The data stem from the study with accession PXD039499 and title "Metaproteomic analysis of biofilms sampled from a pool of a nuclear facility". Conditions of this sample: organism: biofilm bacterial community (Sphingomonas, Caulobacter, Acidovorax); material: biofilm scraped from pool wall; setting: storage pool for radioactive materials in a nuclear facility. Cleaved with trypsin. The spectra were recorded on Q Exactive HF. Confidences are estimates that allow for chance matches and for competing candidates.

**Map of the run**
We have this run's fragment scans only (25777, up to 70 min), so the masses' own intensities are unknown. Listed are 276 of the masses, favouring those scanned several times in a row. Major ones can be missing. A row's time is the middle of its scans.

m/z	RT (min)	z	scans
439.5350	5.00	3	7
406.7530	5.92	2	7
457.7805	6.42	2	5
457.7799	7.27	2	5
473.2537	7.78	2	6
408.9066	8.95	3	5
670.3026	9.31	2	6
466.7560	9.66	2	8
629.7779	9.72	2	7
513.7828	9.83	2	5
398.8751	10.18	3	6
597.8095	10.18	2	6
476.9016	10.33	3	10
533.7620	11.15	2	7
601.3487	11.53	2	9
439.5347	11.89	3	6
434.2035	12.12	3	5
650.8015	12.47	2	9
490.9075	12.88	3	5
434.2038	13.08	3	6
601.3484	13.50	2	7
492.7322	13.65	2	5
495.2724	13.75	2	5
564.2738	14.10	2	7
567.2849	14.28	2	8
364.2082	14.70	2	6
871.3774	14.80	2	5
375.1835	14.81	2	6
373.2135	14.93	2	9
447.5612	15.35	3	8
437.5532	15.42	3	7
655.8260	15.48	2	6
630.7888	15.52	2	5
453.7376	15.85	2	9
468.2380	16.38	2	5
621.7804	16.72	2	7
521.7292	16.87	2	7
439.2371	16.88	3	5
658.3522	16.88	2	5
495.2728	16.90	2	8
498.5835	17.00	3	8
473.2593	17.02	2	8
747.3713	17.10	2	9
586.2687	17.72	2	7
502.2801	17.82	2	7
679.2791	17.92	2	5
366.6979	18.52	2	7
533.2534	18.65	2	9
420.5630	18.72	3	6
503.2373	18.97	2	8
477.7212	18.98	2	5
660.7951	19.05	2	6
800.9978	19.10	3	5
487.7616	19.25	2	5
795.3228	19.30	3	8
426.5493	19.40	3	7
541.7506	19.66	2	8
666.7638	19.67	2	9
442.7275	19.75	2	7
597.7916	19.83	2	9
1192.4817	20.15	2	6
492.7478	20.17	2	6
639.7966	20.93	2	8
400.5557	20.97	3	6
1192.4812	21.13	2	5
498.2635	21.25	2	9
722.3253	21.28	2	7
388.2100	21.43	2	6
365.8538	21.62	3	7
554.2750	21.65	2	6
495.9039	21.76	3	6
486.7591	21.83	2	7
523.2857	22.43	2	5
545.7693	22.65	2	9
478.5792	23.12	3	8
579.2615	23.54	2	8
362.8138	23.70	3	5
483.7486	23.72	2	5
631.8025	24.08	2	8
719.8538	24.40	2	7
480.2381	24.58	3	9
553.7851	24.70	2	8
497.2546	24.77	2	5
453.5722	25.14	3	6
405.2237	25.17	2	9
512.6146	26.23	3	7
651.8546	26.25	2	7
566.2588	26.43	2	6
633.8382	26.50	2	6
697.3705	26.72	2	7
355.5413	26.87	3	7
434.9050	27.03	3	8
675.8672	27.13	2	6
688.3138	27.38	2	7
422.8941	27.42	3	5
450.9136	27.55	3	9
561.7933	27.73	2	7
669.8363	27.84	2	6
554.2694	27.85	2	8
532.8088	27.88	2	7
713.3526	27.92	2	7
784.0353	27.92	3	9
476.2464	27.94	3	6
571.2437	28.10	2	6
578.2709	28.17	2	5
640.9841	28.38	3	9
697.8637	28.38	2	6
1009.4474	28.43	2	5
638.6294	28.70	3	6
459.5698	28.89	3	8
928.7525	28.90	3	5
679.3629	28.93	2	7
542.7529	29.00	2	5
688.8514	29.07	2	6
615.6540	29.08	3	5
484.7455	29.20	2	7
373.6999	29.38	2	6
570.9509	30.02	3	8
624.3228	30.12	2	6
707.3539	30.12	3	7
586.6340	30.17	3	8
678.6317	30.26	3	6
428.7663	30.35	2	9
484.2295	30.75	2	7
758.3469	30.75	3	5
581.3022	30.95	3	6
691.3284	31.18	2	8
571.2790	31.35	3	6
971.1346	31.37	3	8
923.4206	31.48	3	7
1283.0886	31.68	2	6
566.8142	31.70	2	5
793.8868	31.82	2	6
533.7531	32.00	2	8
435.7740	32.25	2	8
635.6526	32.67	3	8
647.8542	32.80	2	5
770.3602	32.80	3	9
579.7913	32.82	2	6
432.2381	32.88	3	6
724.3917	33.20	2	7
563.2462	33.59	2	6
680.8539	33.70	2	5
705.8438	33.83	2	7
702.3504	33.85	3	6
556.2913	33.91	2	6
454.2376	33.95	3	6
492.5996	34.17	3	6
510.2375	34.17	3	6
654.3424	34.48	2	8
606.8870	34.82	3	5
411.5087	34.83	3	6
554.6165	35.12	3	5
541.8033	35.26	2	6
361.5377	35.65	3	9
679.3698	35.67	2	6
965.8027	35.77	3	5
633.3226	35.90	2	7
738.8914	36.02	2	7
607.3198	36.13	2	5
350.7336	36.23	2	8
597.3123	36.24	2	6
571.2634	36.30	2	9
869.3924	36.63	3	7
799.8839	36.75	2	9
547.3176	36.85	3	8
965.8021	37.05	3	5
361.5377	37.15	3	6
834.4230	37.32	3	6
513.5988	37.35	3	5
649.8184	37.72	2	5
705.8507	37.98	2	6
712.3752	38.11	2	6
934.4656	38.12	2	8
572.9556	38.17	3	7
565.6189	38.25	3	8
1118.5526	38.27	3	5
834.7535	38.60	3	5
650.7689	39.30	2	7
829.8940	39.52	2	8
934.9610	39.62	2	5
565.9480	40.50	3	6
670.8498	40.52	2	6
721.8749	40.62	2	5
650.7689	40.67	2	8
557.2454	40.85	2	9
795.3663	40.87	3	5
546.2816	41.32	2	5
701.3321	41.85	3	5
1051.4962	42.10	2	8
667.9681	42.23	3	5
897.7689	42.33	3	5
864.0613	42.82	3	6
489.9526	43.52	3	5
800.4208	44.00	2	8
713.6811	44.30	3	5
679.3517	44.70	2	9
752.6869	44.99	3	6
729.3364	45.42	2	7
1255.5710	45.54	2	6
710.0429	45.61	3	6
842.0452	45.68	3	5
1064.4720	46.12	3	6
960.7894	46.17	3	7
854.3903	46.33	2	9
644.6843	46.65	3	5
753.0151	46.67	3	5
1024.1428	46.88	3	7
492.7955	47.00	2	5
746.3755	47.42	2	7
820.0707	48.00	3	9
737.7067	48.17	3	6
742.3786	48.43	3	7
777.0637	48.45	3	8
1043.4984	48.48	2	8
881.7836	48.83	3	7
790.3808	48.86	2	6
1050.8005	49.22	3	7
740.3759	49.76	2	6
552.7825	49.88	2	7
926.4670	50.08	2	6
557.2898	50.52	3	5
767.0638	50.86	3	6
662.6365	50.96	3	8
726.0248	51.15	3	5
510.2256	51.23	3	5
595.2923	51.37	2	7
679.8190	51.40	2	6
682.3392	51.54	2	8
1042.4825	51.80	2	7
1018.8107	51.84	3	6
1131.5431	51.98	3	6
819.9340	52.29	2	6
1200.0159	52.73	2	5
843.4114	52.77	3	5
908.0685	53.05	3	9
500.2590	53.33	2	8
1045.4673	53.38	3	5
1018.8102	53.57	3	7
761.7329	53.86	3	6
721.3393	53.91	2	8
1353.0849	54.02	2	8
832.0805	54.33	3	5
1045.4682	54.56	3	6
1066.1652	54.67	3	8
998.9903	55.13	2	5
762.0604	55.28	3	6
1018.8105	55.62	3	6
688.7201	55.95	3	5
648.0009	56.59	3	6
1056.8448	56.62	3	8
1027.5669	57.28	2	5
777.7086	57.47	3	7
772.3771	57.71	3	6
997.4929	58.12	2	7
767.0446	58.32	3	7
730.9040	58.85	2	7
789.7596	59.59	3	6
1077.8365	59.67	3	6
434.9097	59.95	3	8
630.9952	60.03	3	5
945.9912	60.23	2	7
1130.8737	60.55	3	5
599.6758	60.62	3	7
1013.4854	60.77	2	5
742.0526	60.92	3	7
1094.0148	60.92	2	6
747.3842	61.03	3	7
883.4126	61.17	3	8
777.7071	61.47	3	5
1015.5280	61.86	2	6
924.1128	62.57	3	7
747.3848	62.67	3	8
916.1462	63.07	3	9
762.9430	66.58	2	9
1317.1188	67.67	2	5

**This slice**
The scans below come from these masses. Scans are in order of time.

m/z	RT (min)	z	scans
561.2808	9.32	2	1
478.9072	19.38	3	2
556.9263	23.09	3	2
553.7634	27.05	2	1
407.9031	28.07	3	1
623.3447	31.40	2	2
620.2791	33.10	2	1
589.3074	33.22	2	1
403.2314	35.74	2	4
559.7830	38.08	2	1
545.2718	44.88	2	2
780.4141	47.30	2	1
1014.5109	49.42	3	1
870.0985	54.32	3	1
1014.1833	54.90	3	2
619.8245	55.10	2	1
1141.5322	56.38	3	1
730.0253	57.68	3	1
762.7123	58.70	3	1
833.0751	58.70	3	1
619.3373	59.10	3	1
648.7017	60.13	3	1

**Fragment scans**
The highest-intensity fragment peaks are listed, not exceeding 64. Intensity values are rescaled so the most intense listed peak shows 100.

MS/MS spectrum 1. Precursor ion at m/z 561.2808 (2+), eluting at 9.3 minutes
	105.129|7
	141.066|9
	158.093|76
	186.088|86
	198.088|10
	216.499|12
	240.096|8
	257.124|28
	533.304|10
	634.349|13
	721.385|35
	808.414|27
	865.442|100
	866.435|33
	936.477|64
Fragment assignments:
y5: 533.304
y6: 634.349
y7: 721.385
y8: 808.414
y9: 865.442
y10: 936.477
b2: 186.088
b3: 257.124
b3-NH3: 240.096
a2: 158.093
Top candidate: NAAGSSTTASVR - near certain, 99%

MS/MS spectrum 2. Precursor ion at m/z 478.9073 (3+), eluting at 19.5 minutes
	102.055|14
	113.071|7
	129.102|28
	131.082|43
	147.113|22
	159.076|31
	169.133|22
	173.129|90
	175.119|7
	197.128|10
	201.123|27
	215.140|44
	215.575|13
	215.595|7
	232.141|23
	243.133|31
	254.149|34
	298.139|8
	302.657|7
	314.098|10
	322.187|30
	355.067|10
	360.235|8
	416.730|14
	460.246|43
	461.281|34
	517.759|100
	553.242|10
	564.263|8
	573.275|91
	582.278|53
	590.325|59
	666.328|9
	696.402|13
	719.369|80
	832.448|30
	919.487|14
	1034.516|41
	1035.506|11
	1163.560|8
Fragment assignments: -
Top candidate: no confident match

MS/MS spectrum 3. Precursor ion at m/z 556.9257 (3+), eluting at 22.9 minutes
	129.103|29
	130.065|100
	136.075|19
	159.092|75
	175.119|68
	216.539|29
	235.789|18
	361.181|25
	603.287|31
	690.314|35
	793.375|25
Fragment assignments:
y1: 175.119
y3: 361.181
y5: 603.287
y6: 690.314
b7: 793.375
immonium Y: 136.075
immonium W: 159.092
Top candidate: KVYEGTDWSNQADR - very likely, 90%

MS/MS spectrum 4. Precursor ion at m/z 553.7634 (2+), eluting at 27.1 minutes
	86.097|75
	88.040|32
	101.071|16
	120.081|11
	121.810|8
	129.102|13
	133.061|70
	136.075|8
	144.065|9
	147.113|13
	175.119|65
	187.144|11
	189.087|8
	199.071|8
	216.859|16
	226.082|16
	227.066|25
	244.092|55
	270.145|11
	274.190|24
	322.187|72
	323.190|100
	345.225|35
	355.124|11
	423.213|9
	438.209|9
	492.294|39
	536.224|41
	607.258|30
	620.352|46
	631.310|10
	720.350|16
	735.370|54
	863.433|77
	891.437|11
Fragment assignments:
y1: 175.119
y2: 274.190
y3: 345.225
y4: 492.294
y5: 620.352
y6: 735.370
y7: 863.433
b2: 244.092
y7-H2O^2: 423.213
b2-H2O: 226.082
b2-NH3: 227.066
b3-NH3: 355.124
immonium D: 88.040
immonium Q: 101.071
immonium F: 120.081
Top candidate: NEQDQFAVR - very likely, 85%; alternatively DQQDQFAVR - long shot, 5%
Another sequence also explains some of the peaks.

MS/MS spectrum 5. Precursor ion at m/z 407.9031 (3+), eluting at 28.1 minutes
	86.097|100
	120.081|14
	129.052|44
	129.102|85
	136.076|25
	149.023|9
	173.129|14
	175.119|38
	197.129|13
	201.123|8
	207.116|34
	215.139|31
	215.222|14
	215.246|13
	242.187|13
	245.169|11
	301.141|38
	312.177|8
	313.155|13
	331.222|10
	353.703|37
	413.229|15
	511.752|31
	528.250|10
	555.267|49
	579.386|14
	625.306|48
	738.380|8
Fragment assignments:
y1: 175.119
y2: 312.177
y3: 413.229
y3^2: 207.116
y4: 528.250
y5: 625.306
y5^2: 313.155
y6: 738.380
b5-H2O: 579.386
a2: 215.139
internal-LK: 242.187
immonium L/I: 86.097
Top candidate: ELLKLPDTHR - near certain, 99%

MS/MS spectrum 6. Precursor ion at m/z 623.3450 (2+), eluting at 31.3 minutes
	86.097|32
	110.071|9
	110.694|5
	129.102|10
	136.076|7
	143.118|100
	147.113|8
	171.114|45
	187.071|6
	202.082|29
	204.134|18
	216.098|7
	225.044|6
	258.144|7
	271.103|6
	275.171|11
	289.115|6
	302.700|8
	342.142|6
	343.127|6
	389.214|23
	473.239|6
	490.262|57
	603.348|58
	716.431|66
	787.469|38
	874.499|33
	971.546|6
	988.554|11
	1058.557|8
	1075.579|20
Fragment assignments:
y1: 147.113
y2: 204.134
y3: 275.171
y4: 389.214
y5: 490.262
y6: 603.348
y7: 716.431
y8: 787.469
y9: 874.499
y10: 988.554
y11: 1075.579
b2: 171.114
b3: 258.144
y1-H2O: 129.102
y5-NH3: 473.239
y11-NH3: 1058.557
a2: 143.118
internal-SN: 202.082
internal-TN: 216.098
internal-SNS-H2O: 271.103
internal-SNS: 289.115
immonium L/I: 86.097
Top candidate: GLSNSALITNAGK - near certain, 99%

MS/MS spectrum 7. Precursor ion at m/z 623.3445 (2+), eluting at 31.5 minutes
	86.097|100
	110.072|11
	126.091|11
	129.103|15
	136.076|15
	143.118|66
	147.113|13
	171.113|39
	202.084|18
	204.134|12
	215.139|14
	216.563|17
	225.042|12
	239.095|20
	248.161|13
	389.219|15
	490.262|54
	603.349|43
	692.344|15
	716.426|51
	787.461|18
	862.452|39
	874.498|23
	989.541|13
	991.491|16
The same precursor as scan 6 and at about the same time. Shared peaks include scan 6's y1, y2, y4, y5, y6, y7, y8 and y9.
Fragment assignments:
y1: 147.113
y2: 204.134
y4: 389.219
y5: 490.262
y6: 603.349
y7: 716.426
y8: 787.461
y9: 874.498
b2: 171.113
y1-H2O: 129.103
a2: 143.118
internal-SN: 202.084
internal-IT: 215.139
immonium L/I: 86.097
Top candidate: GLSNSALITNAGK - near certain, 99%

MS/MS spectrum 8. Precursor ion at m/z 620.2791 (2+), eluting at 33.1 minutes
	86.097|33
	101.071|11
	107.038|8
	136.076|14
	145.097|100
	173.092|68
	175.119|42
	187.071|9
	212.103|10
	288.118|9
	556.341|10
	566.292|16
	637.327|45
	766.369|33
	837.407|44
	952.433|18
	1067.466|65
Fragment assignments:
y1: 175.119
y4: 566.292
y5: 637.327
y6: 766.369
y7: 837.407
y8: 952.433
y9: 1067.466
b2: 173.092
b3: 288.118
a2: 145.097
internal-AD: 187.071
immonium L/I: 86.097
immonium Y: 136.076
Top candidate: TADDAEAYLDR - near certain, 99%

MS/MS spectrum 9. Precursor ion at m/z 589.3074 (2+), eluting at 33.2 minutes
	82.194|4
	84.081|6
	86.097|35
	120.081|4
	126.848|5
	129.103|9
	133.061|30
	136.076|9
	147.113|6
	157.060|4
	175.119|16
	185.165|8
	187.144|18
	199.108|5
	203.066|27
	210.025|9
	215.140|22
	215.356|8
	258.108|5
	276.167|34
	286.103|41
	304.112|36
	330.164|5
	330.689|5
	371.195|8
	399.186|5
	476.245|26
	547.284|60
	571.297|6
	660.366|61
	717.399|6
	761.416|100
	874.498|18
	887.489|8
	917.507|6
Fragment assignments:
y1: 175.119
y2: 276.167
y4: 476.245
y5: 547.284
y6: 660.366
y6^2: 330.689
y7: 761.416
y8: 874.498
b2: 203.066
b3: 304.112
b3-H2O: 286.103
b4-H2O: 399.186
internal-TL-CO: 187.144
internal-TL: 215.140
internal-DTL: 330.164
immonium L/I: 86.097
Top candidate: SDTLTLAAETR - near certain, 99%

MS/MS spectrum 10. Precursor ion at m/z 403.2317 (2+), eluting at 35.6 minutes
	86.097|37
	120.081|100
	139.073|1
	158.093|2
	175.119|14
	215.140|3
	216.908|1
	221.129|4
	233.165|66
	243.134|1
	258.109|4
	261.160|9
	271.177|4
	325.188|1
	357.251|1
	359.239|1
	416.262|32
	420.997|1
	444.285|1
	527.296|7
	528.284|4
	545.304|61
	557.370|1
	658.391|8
Fragment assignments:
y1: 175.119
y3: 359.239
y4: 416.262
y5: 545.304
y6: 658.391
b2: 261.160
y1-NH3: 158.093
y2-NH3: 271.177
y5-H2O: 527.296
y5-NH3: 528.284
a2: 233.165
internal-LE-CO: 215.140
internal-LE: 243.134
internal-EGA: 258.109
immonium L/I: 86.097
immonium F: 120.081
Top candidate: FLEGALR - very likely, 90%

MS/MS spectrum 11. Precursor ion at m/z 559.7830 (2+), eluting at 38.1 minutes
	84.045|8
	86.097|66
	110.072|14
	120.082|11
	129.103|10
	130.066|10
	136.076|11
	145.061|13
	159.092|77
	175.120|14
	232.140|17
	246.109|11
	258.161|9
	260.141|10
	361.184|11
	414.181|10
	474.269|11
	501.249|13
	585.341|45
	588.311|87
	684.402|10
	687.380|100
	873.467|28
Fragment assignments:
y1: 175.120
y2: 232.140
y3: 361.184
y4: 474.269
y5: 588.311
y6: 687.380
y7: 873.467
b2: 145.061
b3: 246.109
b4-H2O: 414.181
internal-TWVN: 501.249
immonium E-H2O: 84.045
immonium L/I: 86.097
immonium W: 159.092
Top candidate: SGTWVNLEGR - near certain, 99%

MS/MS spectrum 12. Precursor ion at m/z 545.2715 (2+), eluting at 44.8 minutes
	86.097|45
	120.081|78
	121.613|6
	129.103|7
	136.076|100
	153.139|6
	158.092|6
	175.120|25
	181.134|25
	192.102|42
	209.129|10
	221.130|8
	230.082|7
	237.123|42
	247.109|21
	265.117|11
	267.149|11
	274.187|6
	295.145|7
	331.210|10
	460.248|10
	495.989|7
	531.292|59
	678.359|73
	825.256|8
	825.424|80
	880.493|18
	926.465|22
Fragment assignments:
y1: 175.120
y2: 274.187
y3: 331.210
y4: 460.248
y5: 531.292
y6: 678.359
y7: 825.424
y8: 926.465
b2: 265.117
y1-NH3: 158.092
b2-H2O: 247.109
a2: 237.123
internal-FF-CO: 267.149
internal-FF: 295.145
immonium F: 120.081
immonium Y: 136.076
Top candidate: YTFFAEGVR - near certain, 99%

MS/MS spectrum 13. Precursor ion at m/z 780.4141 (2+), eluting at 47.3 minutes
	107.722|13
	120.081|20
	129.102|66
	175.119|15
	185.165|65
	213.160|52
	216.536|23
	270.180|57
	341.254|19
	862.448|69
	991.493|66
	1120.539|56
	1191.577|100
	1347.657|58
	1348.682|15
Fragment assignments:
y1: 175.119
y8: 862.448
y9: 991.493
y10: 1120.539
y11: 1191.577
y13: 1347.657
b2: 213.160
b3: 270.180
a2: 185.165
immonium F: 120.081
Top candidate: LVGVAEEGANGLFQR - near certain, 99%

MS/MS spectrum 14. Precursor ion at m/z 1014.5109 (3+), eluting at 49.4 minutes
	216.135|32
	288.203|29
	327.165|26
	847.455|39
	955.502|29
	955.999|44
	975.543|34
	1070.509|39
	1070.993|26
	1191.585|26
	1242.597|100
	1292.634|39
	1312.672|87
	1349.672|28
Fragment assignments:
y2: 288.203
y7: 847.455
y8: 975.543
y11: 1312.672
y16^2: 955.502
y18^2: 1070.509
y20^2: 1191.585
y22^2: 1292.634
b2: 216.135
b3-H2O: 327.165
y16^2 isotope: 955.999
Top candidate: SKELTTEIDN[Deamidated]NIEQISSYKSEITELR - toss-up, 60%; alternatively SKELTTEIDNN[Deamidated]IEQISSYKSEITELR - long shot, 15%; alternatively SKELTTEIDNNIEQ[Deamidated]ISSYKSEITELR - long shot, 10%
Localization is not certain.

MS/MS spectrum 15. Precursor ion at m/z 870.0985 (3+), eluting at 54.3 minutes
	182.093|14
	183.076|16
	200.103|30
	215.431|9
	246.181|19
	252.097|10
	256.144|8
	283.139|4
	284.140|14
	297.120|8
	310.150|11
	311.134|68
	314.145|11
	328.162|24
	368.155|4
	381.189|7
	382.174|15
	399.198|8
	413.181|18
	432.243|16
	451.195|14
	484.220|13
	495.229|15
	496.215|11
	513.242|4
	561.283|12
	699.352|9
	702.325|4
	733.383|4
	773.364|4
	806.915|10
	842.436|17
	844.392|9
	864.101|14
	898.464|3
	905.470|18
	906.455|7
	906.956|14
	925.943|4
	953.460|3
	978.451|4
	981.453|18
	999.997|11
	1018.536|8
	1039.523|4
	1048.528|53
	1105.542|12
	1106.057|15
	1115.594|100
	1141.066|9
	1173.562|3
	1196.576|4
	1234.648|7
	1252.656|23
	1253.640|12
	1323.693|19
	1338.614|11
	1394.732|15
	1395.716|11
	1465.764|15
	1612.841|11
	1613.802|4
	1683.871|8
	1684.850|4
Fragment assignments:
y2: 246.181
y4: 432.243
y5: 561.283
y9: 905.470
y10: 1018.536
y11: 1115.594
y12: 1252.656
y13: 1323.693
y14: 1394.732
y15: 1465.764
y15^2: 733.383
y16: 1612.841
y16^2: 806.915
y17: 1683.871
y17^2: 842.436
y18^2: 906.956
y19^2: 999.997
y20^2: 1048.528
y21^2: 1105.542
y22^2: 1141.066
b2: 200.103
b3: 328.162
b4: 399.198
b5: 513.242
y12-H2O: 1234.648
y20-H2O^2: 1039.523
y23-NH3^2: 1196.576
b2-H2O: 182.093
b2-NH3: 183.076
b3-H2O: 310.150
b3-NH3: 311.134
b4-H2O: 381.189
b4-NH3: 382.174
b5-H2O: 495.229
b5-NH3: 496.215
b9-H2O: 978.451
b13-H2O: 1338.614
b23-NH3^2: 1173.562
p-H2O^3: 864.101
internal-PW-CO: 256.144
internal-ANP: 283.139
internal-PW: 284.140
internal-QAN: 314.145
internal-PWE: 413.181
internal-PWEA: 484.220
internal-PWEAFA: 702.325
Top candidate: QAQANPWEAFAAAHPIGSTVEGEVK - near certain, 99%

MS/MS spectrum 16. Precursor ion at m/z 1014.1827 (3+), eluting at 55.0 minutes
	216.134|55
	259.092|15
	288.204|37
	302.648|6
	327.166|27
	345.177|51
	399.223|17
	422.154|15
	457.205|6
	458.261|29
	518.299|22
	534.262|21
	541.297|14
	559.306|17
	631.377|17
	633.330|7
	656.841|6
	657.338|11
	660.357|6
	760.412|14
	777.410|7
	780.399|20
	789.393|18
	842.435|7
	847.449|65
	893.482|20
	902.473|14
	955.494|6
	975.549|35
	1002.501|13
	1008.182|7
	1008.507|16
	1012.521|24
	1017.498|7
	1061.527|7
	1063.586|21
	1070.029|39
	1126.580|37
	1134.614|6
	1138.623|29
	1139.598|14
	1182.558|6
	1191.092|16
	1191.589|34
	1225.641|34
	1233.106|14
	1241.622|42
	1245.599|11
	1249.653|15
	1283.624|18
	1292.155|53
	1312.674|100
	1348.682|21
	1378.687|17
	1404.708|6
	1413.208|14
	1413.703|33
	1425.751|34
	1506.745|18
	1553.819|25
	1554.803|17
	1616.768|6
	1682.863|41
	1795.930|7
Fragment assignments:
y2: 288.204
y4: 518.299
y5: 631.377
y6: 760.412
y7: 847.449
y8: 975.549
y9: 1138.623
y10: 1225.641
y11: 1312.674
y11^2: 656.841
y12: 1425.751
y13: 1553.819
y13^2: 777.410
y14: 1682.863
y15: 1795.930
y16^2: 955.494
y17^2: 1012.521
y18^2: 1070.029
y19^2: 1126.580
y20^2: 1191.092
y21^2: 1241.622
y22^2: 1292.155
y23^2: 1348.682
y24^2: 1413.208
b2: 216.134
b3: 345.177
b4: 458.261
b5: 559.306
b6: 660.357
b7: 789.393
b8: 902.473
b9: 1017.498
b11: 1245.599
y18-NH3^2: 1061.527
y21-NH3^2: 1233.106
y22-NH3^2: 1283.624
y24-NH3^2: 1404.708
b3-H2O: 327.166
b5-H2O: 541.297
p-H2O^3: 1008.182
p-NH3^3: 1008.507
internal-IDNN: 457.205
y20^2 isotope: 1191.589
y24^2 isotope: 1413.703
Top candidate: SKELTTEIDNNIEQISSYKSEITELR - near certain, 99%

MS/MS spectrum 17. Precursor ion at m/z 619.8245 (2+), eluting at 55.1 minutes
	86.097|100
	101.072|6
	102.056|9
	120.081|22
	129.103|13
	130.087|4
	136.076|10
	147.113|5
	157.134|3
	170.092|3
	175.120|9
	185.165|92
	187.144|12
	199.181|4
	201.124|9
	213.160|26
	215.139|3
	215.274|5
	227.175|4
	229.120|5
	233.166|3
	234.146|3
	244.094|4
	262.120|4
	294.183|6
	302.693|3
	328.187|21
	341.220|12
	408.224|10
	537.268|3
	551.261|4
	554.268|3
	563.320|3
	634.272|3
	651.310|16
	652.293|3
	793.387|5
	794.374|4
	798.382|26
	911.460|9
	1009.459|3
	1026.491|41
Fragment assignments:
y1: 147.113
y2: 294.183
y3: 408.224
y4: 537.268
y5: 651.310
y6: 798.382
y7: 911.460
y8: 1026.491
b2: 213.160
b3: 328.187
y1-H2O: 129.103
y1-NH3: 130.087
y8-NH3: 1009.459
a2: 185.165
internal-DL-CO: 201.124
internal-DL: 229.120
internal-NE: 244.094
internal-FN: 262.120
immonium L/I: 86.097
immonium E: 102.056
immonium F: 120.081
Top candidate: LVDLFNENFK - near certain, 99%

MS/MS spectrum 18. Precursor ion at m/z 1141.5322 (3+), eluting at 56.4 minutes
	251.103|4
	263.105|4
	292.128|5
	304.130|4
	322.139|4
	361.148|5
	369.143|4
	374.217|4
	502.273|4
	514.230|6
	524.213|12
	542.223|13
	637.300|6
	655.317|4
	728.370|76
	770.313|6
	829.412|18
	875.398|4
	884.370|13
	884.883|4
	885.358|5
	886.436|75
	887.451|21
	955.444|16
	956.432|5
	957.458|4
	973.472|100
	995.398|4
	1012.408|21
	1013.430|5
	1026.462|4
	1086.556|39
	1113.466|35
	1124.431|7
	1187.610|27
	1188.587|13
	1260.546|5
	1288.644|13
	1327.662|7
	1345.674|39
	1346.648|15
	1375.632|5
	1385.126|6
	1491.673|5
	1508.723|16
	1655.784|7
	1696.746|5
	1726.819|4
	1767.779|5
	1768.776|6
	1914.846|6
Fragment assignments:
y3: 374.217
y4: 502.273
y6: 728.370
y7: 829.412
y8: 886.436
y9: 973.472
y10: 1086.556
y11: 1187.610
y12: 1288.644
y13: 1345.674
y14: 1508.723
y15: 1655.784
y16: 1726.819
b2: 251.103
b3: 322.139
b5: 542.223
b6: 655.317
b15: 1696.746
b16: 1767.779
b17: 1914.846
y9-H2O: 955.444
y9-NH3: 956.432
y13-H2O: 1327.662
y25-H2O^2: 1375.632
b3-H2O: 304.130
b4-H2O: 361.148
b5-H2O: 524.213
b6-H2O: 637.300
b16-H2O^2: 875.398
b23-NH3^2: 1260.546
a5: 514.230
internal-DF: 263.105
internal-YAG: 292.128
b16 isotope: 1768.776
Top candidate: SYAGYLSSDFDKTNFAFYGTTLSGTPEQQAR - near certain, 99%

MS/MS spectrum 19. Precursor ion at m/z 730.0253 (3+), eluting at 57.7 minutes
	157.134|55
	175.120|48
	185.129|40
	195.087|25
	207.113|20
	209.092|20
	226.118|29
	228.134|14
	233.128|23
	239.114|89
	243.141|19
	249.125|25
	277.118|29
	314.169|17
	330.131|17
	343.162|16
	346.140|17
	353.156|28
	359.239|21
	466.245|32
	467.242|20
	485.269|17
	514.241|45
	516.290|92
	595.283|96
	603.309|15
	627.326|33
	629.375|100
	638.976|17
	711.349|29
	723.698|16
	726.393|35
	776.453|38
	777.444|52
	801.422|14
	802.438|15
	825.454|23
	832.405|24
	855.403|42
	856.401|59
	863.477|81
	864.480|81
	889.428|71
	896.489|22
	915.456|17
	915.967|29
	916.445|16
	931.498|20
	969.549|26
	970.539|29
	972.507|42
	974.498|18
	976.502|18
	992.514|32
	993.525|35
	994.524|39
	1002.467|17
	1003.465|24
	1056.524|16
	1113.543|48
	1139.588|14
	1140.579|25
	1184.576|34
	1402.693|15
Fragment assignments:
y1: 175.120
y6: 726.393
y7: 825.454
y8: 896.489
y9: 1056.524
y10: 1113.543
y11: 1184.576
y18^2: 1002.467
b2: 185.129
b3: 314.169
b5: 514.241
b6: 627.326
a2: 157.134
Top candidate: ALEEALETFAGC[Carbamidomethyl]AVVISHDR - near certain, 99%

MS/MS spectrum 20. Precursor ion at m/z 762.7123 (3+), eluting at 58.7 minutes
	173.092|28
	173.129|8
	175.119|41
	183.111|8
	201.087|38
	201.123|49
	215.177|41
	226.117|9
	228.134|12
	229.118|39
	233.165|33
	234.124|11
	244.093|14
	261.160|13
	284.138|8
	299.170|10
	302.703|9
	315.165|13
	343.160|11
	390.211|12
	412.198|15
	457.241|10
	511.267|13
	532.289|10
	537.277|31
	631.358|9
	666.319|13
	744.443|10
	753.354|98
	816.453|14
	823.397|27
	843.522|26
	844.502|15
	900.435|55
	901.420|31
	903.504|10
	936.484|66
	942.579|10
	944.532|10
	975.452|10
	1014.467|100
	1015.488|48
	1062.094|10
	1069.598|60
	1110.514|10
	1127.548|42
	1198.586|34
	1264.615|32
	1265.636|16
Fragment assignments:
y1: 175.119
y3: 390.211
y4: 537.277
y5: 666.319
y6: 753.354
y8: 1014.467
y9: 1127.548
y10: 1198.586
b2: 201.087
b9: 975.452
y9-NH3: 1110.514
a2: 173.092
internal-LS-CO: 173.129
internal-LS-H2O: 183.111
internal-LS: 201.123
internal-NL: 228.134
internal-NLA: 299.170
Top candidate: AELSAFNQNLAINFSEFSQR - near certain, 99%

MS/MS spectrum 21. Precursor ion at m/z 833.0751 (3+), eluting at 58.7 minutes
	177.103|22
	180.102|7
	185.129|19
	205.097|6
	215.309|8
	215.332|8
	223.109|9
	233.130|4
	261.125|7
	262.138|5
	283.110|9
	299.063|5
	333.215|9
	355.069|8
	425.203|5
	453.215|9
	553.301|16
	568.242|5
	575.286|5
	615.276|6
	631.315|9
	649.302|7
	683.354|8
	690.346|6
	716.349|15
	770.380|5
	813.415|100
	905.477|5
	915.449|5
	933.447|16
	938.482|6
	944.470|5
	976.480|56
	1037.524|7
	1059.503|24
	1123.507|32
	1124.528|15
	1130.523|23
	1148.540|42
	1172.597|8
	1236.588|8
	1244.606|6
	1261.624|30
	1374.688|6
Fragment assignments:
y3: 333.215
y5: 553.301
y6: 716.349
y7: 813.415
y8: 976.480
y9: 1123.507
y10: 1236.588
b2: 205.097
b6: 683.354
b7: 770.380
b8: 933.447
b10: 1148.540
b11: 1261.624
b11^2: 631.315
b12: 1374.688
y10-CH4SO: 1172.597
b8-H2O: 915.449
b10-H2O: 1130.523
b11-NH3: 1244.606
a2: 177.103
internal-LM[Oxidation]-CO: 233.130
internal-LM[Oxidation]: 261.125
internal-PYGYS: 568.242
Top candidate: GFIDLHSYSQLLM[Oxidation]YPYGYSVK - near certain, 99%

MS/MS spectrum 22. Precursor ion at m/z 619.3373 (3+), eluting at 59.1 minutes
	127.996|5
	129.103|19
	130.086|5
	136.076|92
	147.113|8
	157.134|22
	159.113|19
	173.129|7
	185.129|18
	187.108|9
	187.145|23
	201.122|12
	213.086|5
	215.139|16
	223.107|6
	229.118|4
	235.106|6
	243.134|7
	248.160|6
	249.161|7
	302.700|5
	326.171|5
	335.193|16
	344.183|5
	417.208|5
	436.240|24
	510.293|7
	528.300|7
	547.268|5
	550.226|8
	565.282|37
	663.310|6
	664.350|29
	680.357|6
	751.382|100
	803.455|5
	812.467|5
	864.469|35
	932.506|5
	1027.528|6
Fragment assignments:
y1: 147.113
y2: 248.160
y3: 335.193
y4: 436.240
y5: 565.282
y6: 664.350
y7: 751.382
y8: 864.469
y9: 1027.528
b2: 185.129
b5: 528.300
y1-H2O: 129.103
y1-NH3: 130.086
y5-H2O: 547.268
b5-H2O: 510.293
a2: 157.134
internal-SV-CO: 159.113
internal-LS-CO: 173.129
internal-SV: 187.108
internal-TL-CO: 187.145
internal-LS: 201.122
internal-TL: 215.139
internal-VE: 229.118
internal-LE: 243.134
internal-LET-H2O: 326.171
internal-LET: 344.183
immonium Y: 136.076
Top candidate: LALETLTSYLSVETSTK - near certain, 99%

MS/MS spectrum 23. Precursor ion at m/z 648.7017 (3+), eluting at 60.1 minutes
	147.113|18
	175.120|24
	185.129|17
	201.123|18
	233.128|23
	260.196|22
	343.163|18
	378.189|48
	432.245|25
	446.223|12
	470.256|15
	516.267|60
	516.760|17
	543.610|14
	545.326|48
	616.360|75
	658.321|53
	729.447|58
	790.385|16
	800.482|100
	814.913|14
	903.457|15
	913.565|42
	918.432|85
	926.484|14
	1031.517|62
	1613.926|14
Fragment assignments:
y1: 147.113
y2: 260.196
y4: 432.245
y5: 545.326
y6: 616.360
y7: 729.447
y8: 800.482
y9: 913.565
b6: 658.321
b7^2: 378.189
b8: 918.432
b9: 1031.517
b9^2: 516.267
internal-IA: 185.129
Top candidate: M[Oxidation]DKPVAPYLIALAIGDLK - near certain, 99%

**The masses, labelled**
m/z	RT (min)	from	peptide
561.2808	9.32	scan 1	NAAGSSTTASVR
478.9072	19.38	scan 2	unknown
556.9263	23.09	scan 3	KVYEGTDWSNQADR
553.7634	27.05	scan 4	NEQDQFAVR
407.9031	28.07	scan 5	ELLKLPDTHR
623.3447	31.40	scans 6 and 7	GLSNSALITNAGK
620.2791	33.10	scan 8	TADDAEAYLDR
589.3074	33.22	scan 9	SDTLTLAAETR
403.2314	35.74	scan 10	FLEGALR
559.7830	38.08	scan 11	SGTWVNLEGR
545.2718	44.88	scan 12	YTFFAEGVR
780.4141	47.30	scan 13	LVGVAEEGANGLFQR
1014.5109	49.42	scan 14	SKELTTEIDN[Deamidated]NIEQISSYKSEITELR (site uncertain)
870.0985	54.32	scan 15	QAQANPWEAFAAAHPIGSTVEGEVK
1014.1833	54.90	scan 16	SKELTTEIDNNIEQISSYKSEITELR
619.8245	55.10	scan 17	LVDLFNENFK
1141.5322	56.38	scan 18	SYAGYLSSDFDKTNFAFYGTTLSGTPEQQAR
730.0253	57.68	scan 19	ALEEALETFAGC[Carbamidomethyl]AVVISHDR
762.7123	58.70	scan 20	AELSAFNQNLAINFSEFSQR
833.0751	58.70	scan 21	GFIDLHSYSQLLM[Oxidation]YPYGYSVK
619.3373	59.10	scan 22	LALETLTSYLSVETSTK
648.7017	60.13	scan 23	M[Oxidation]DKPVAPYLIALAIGDLK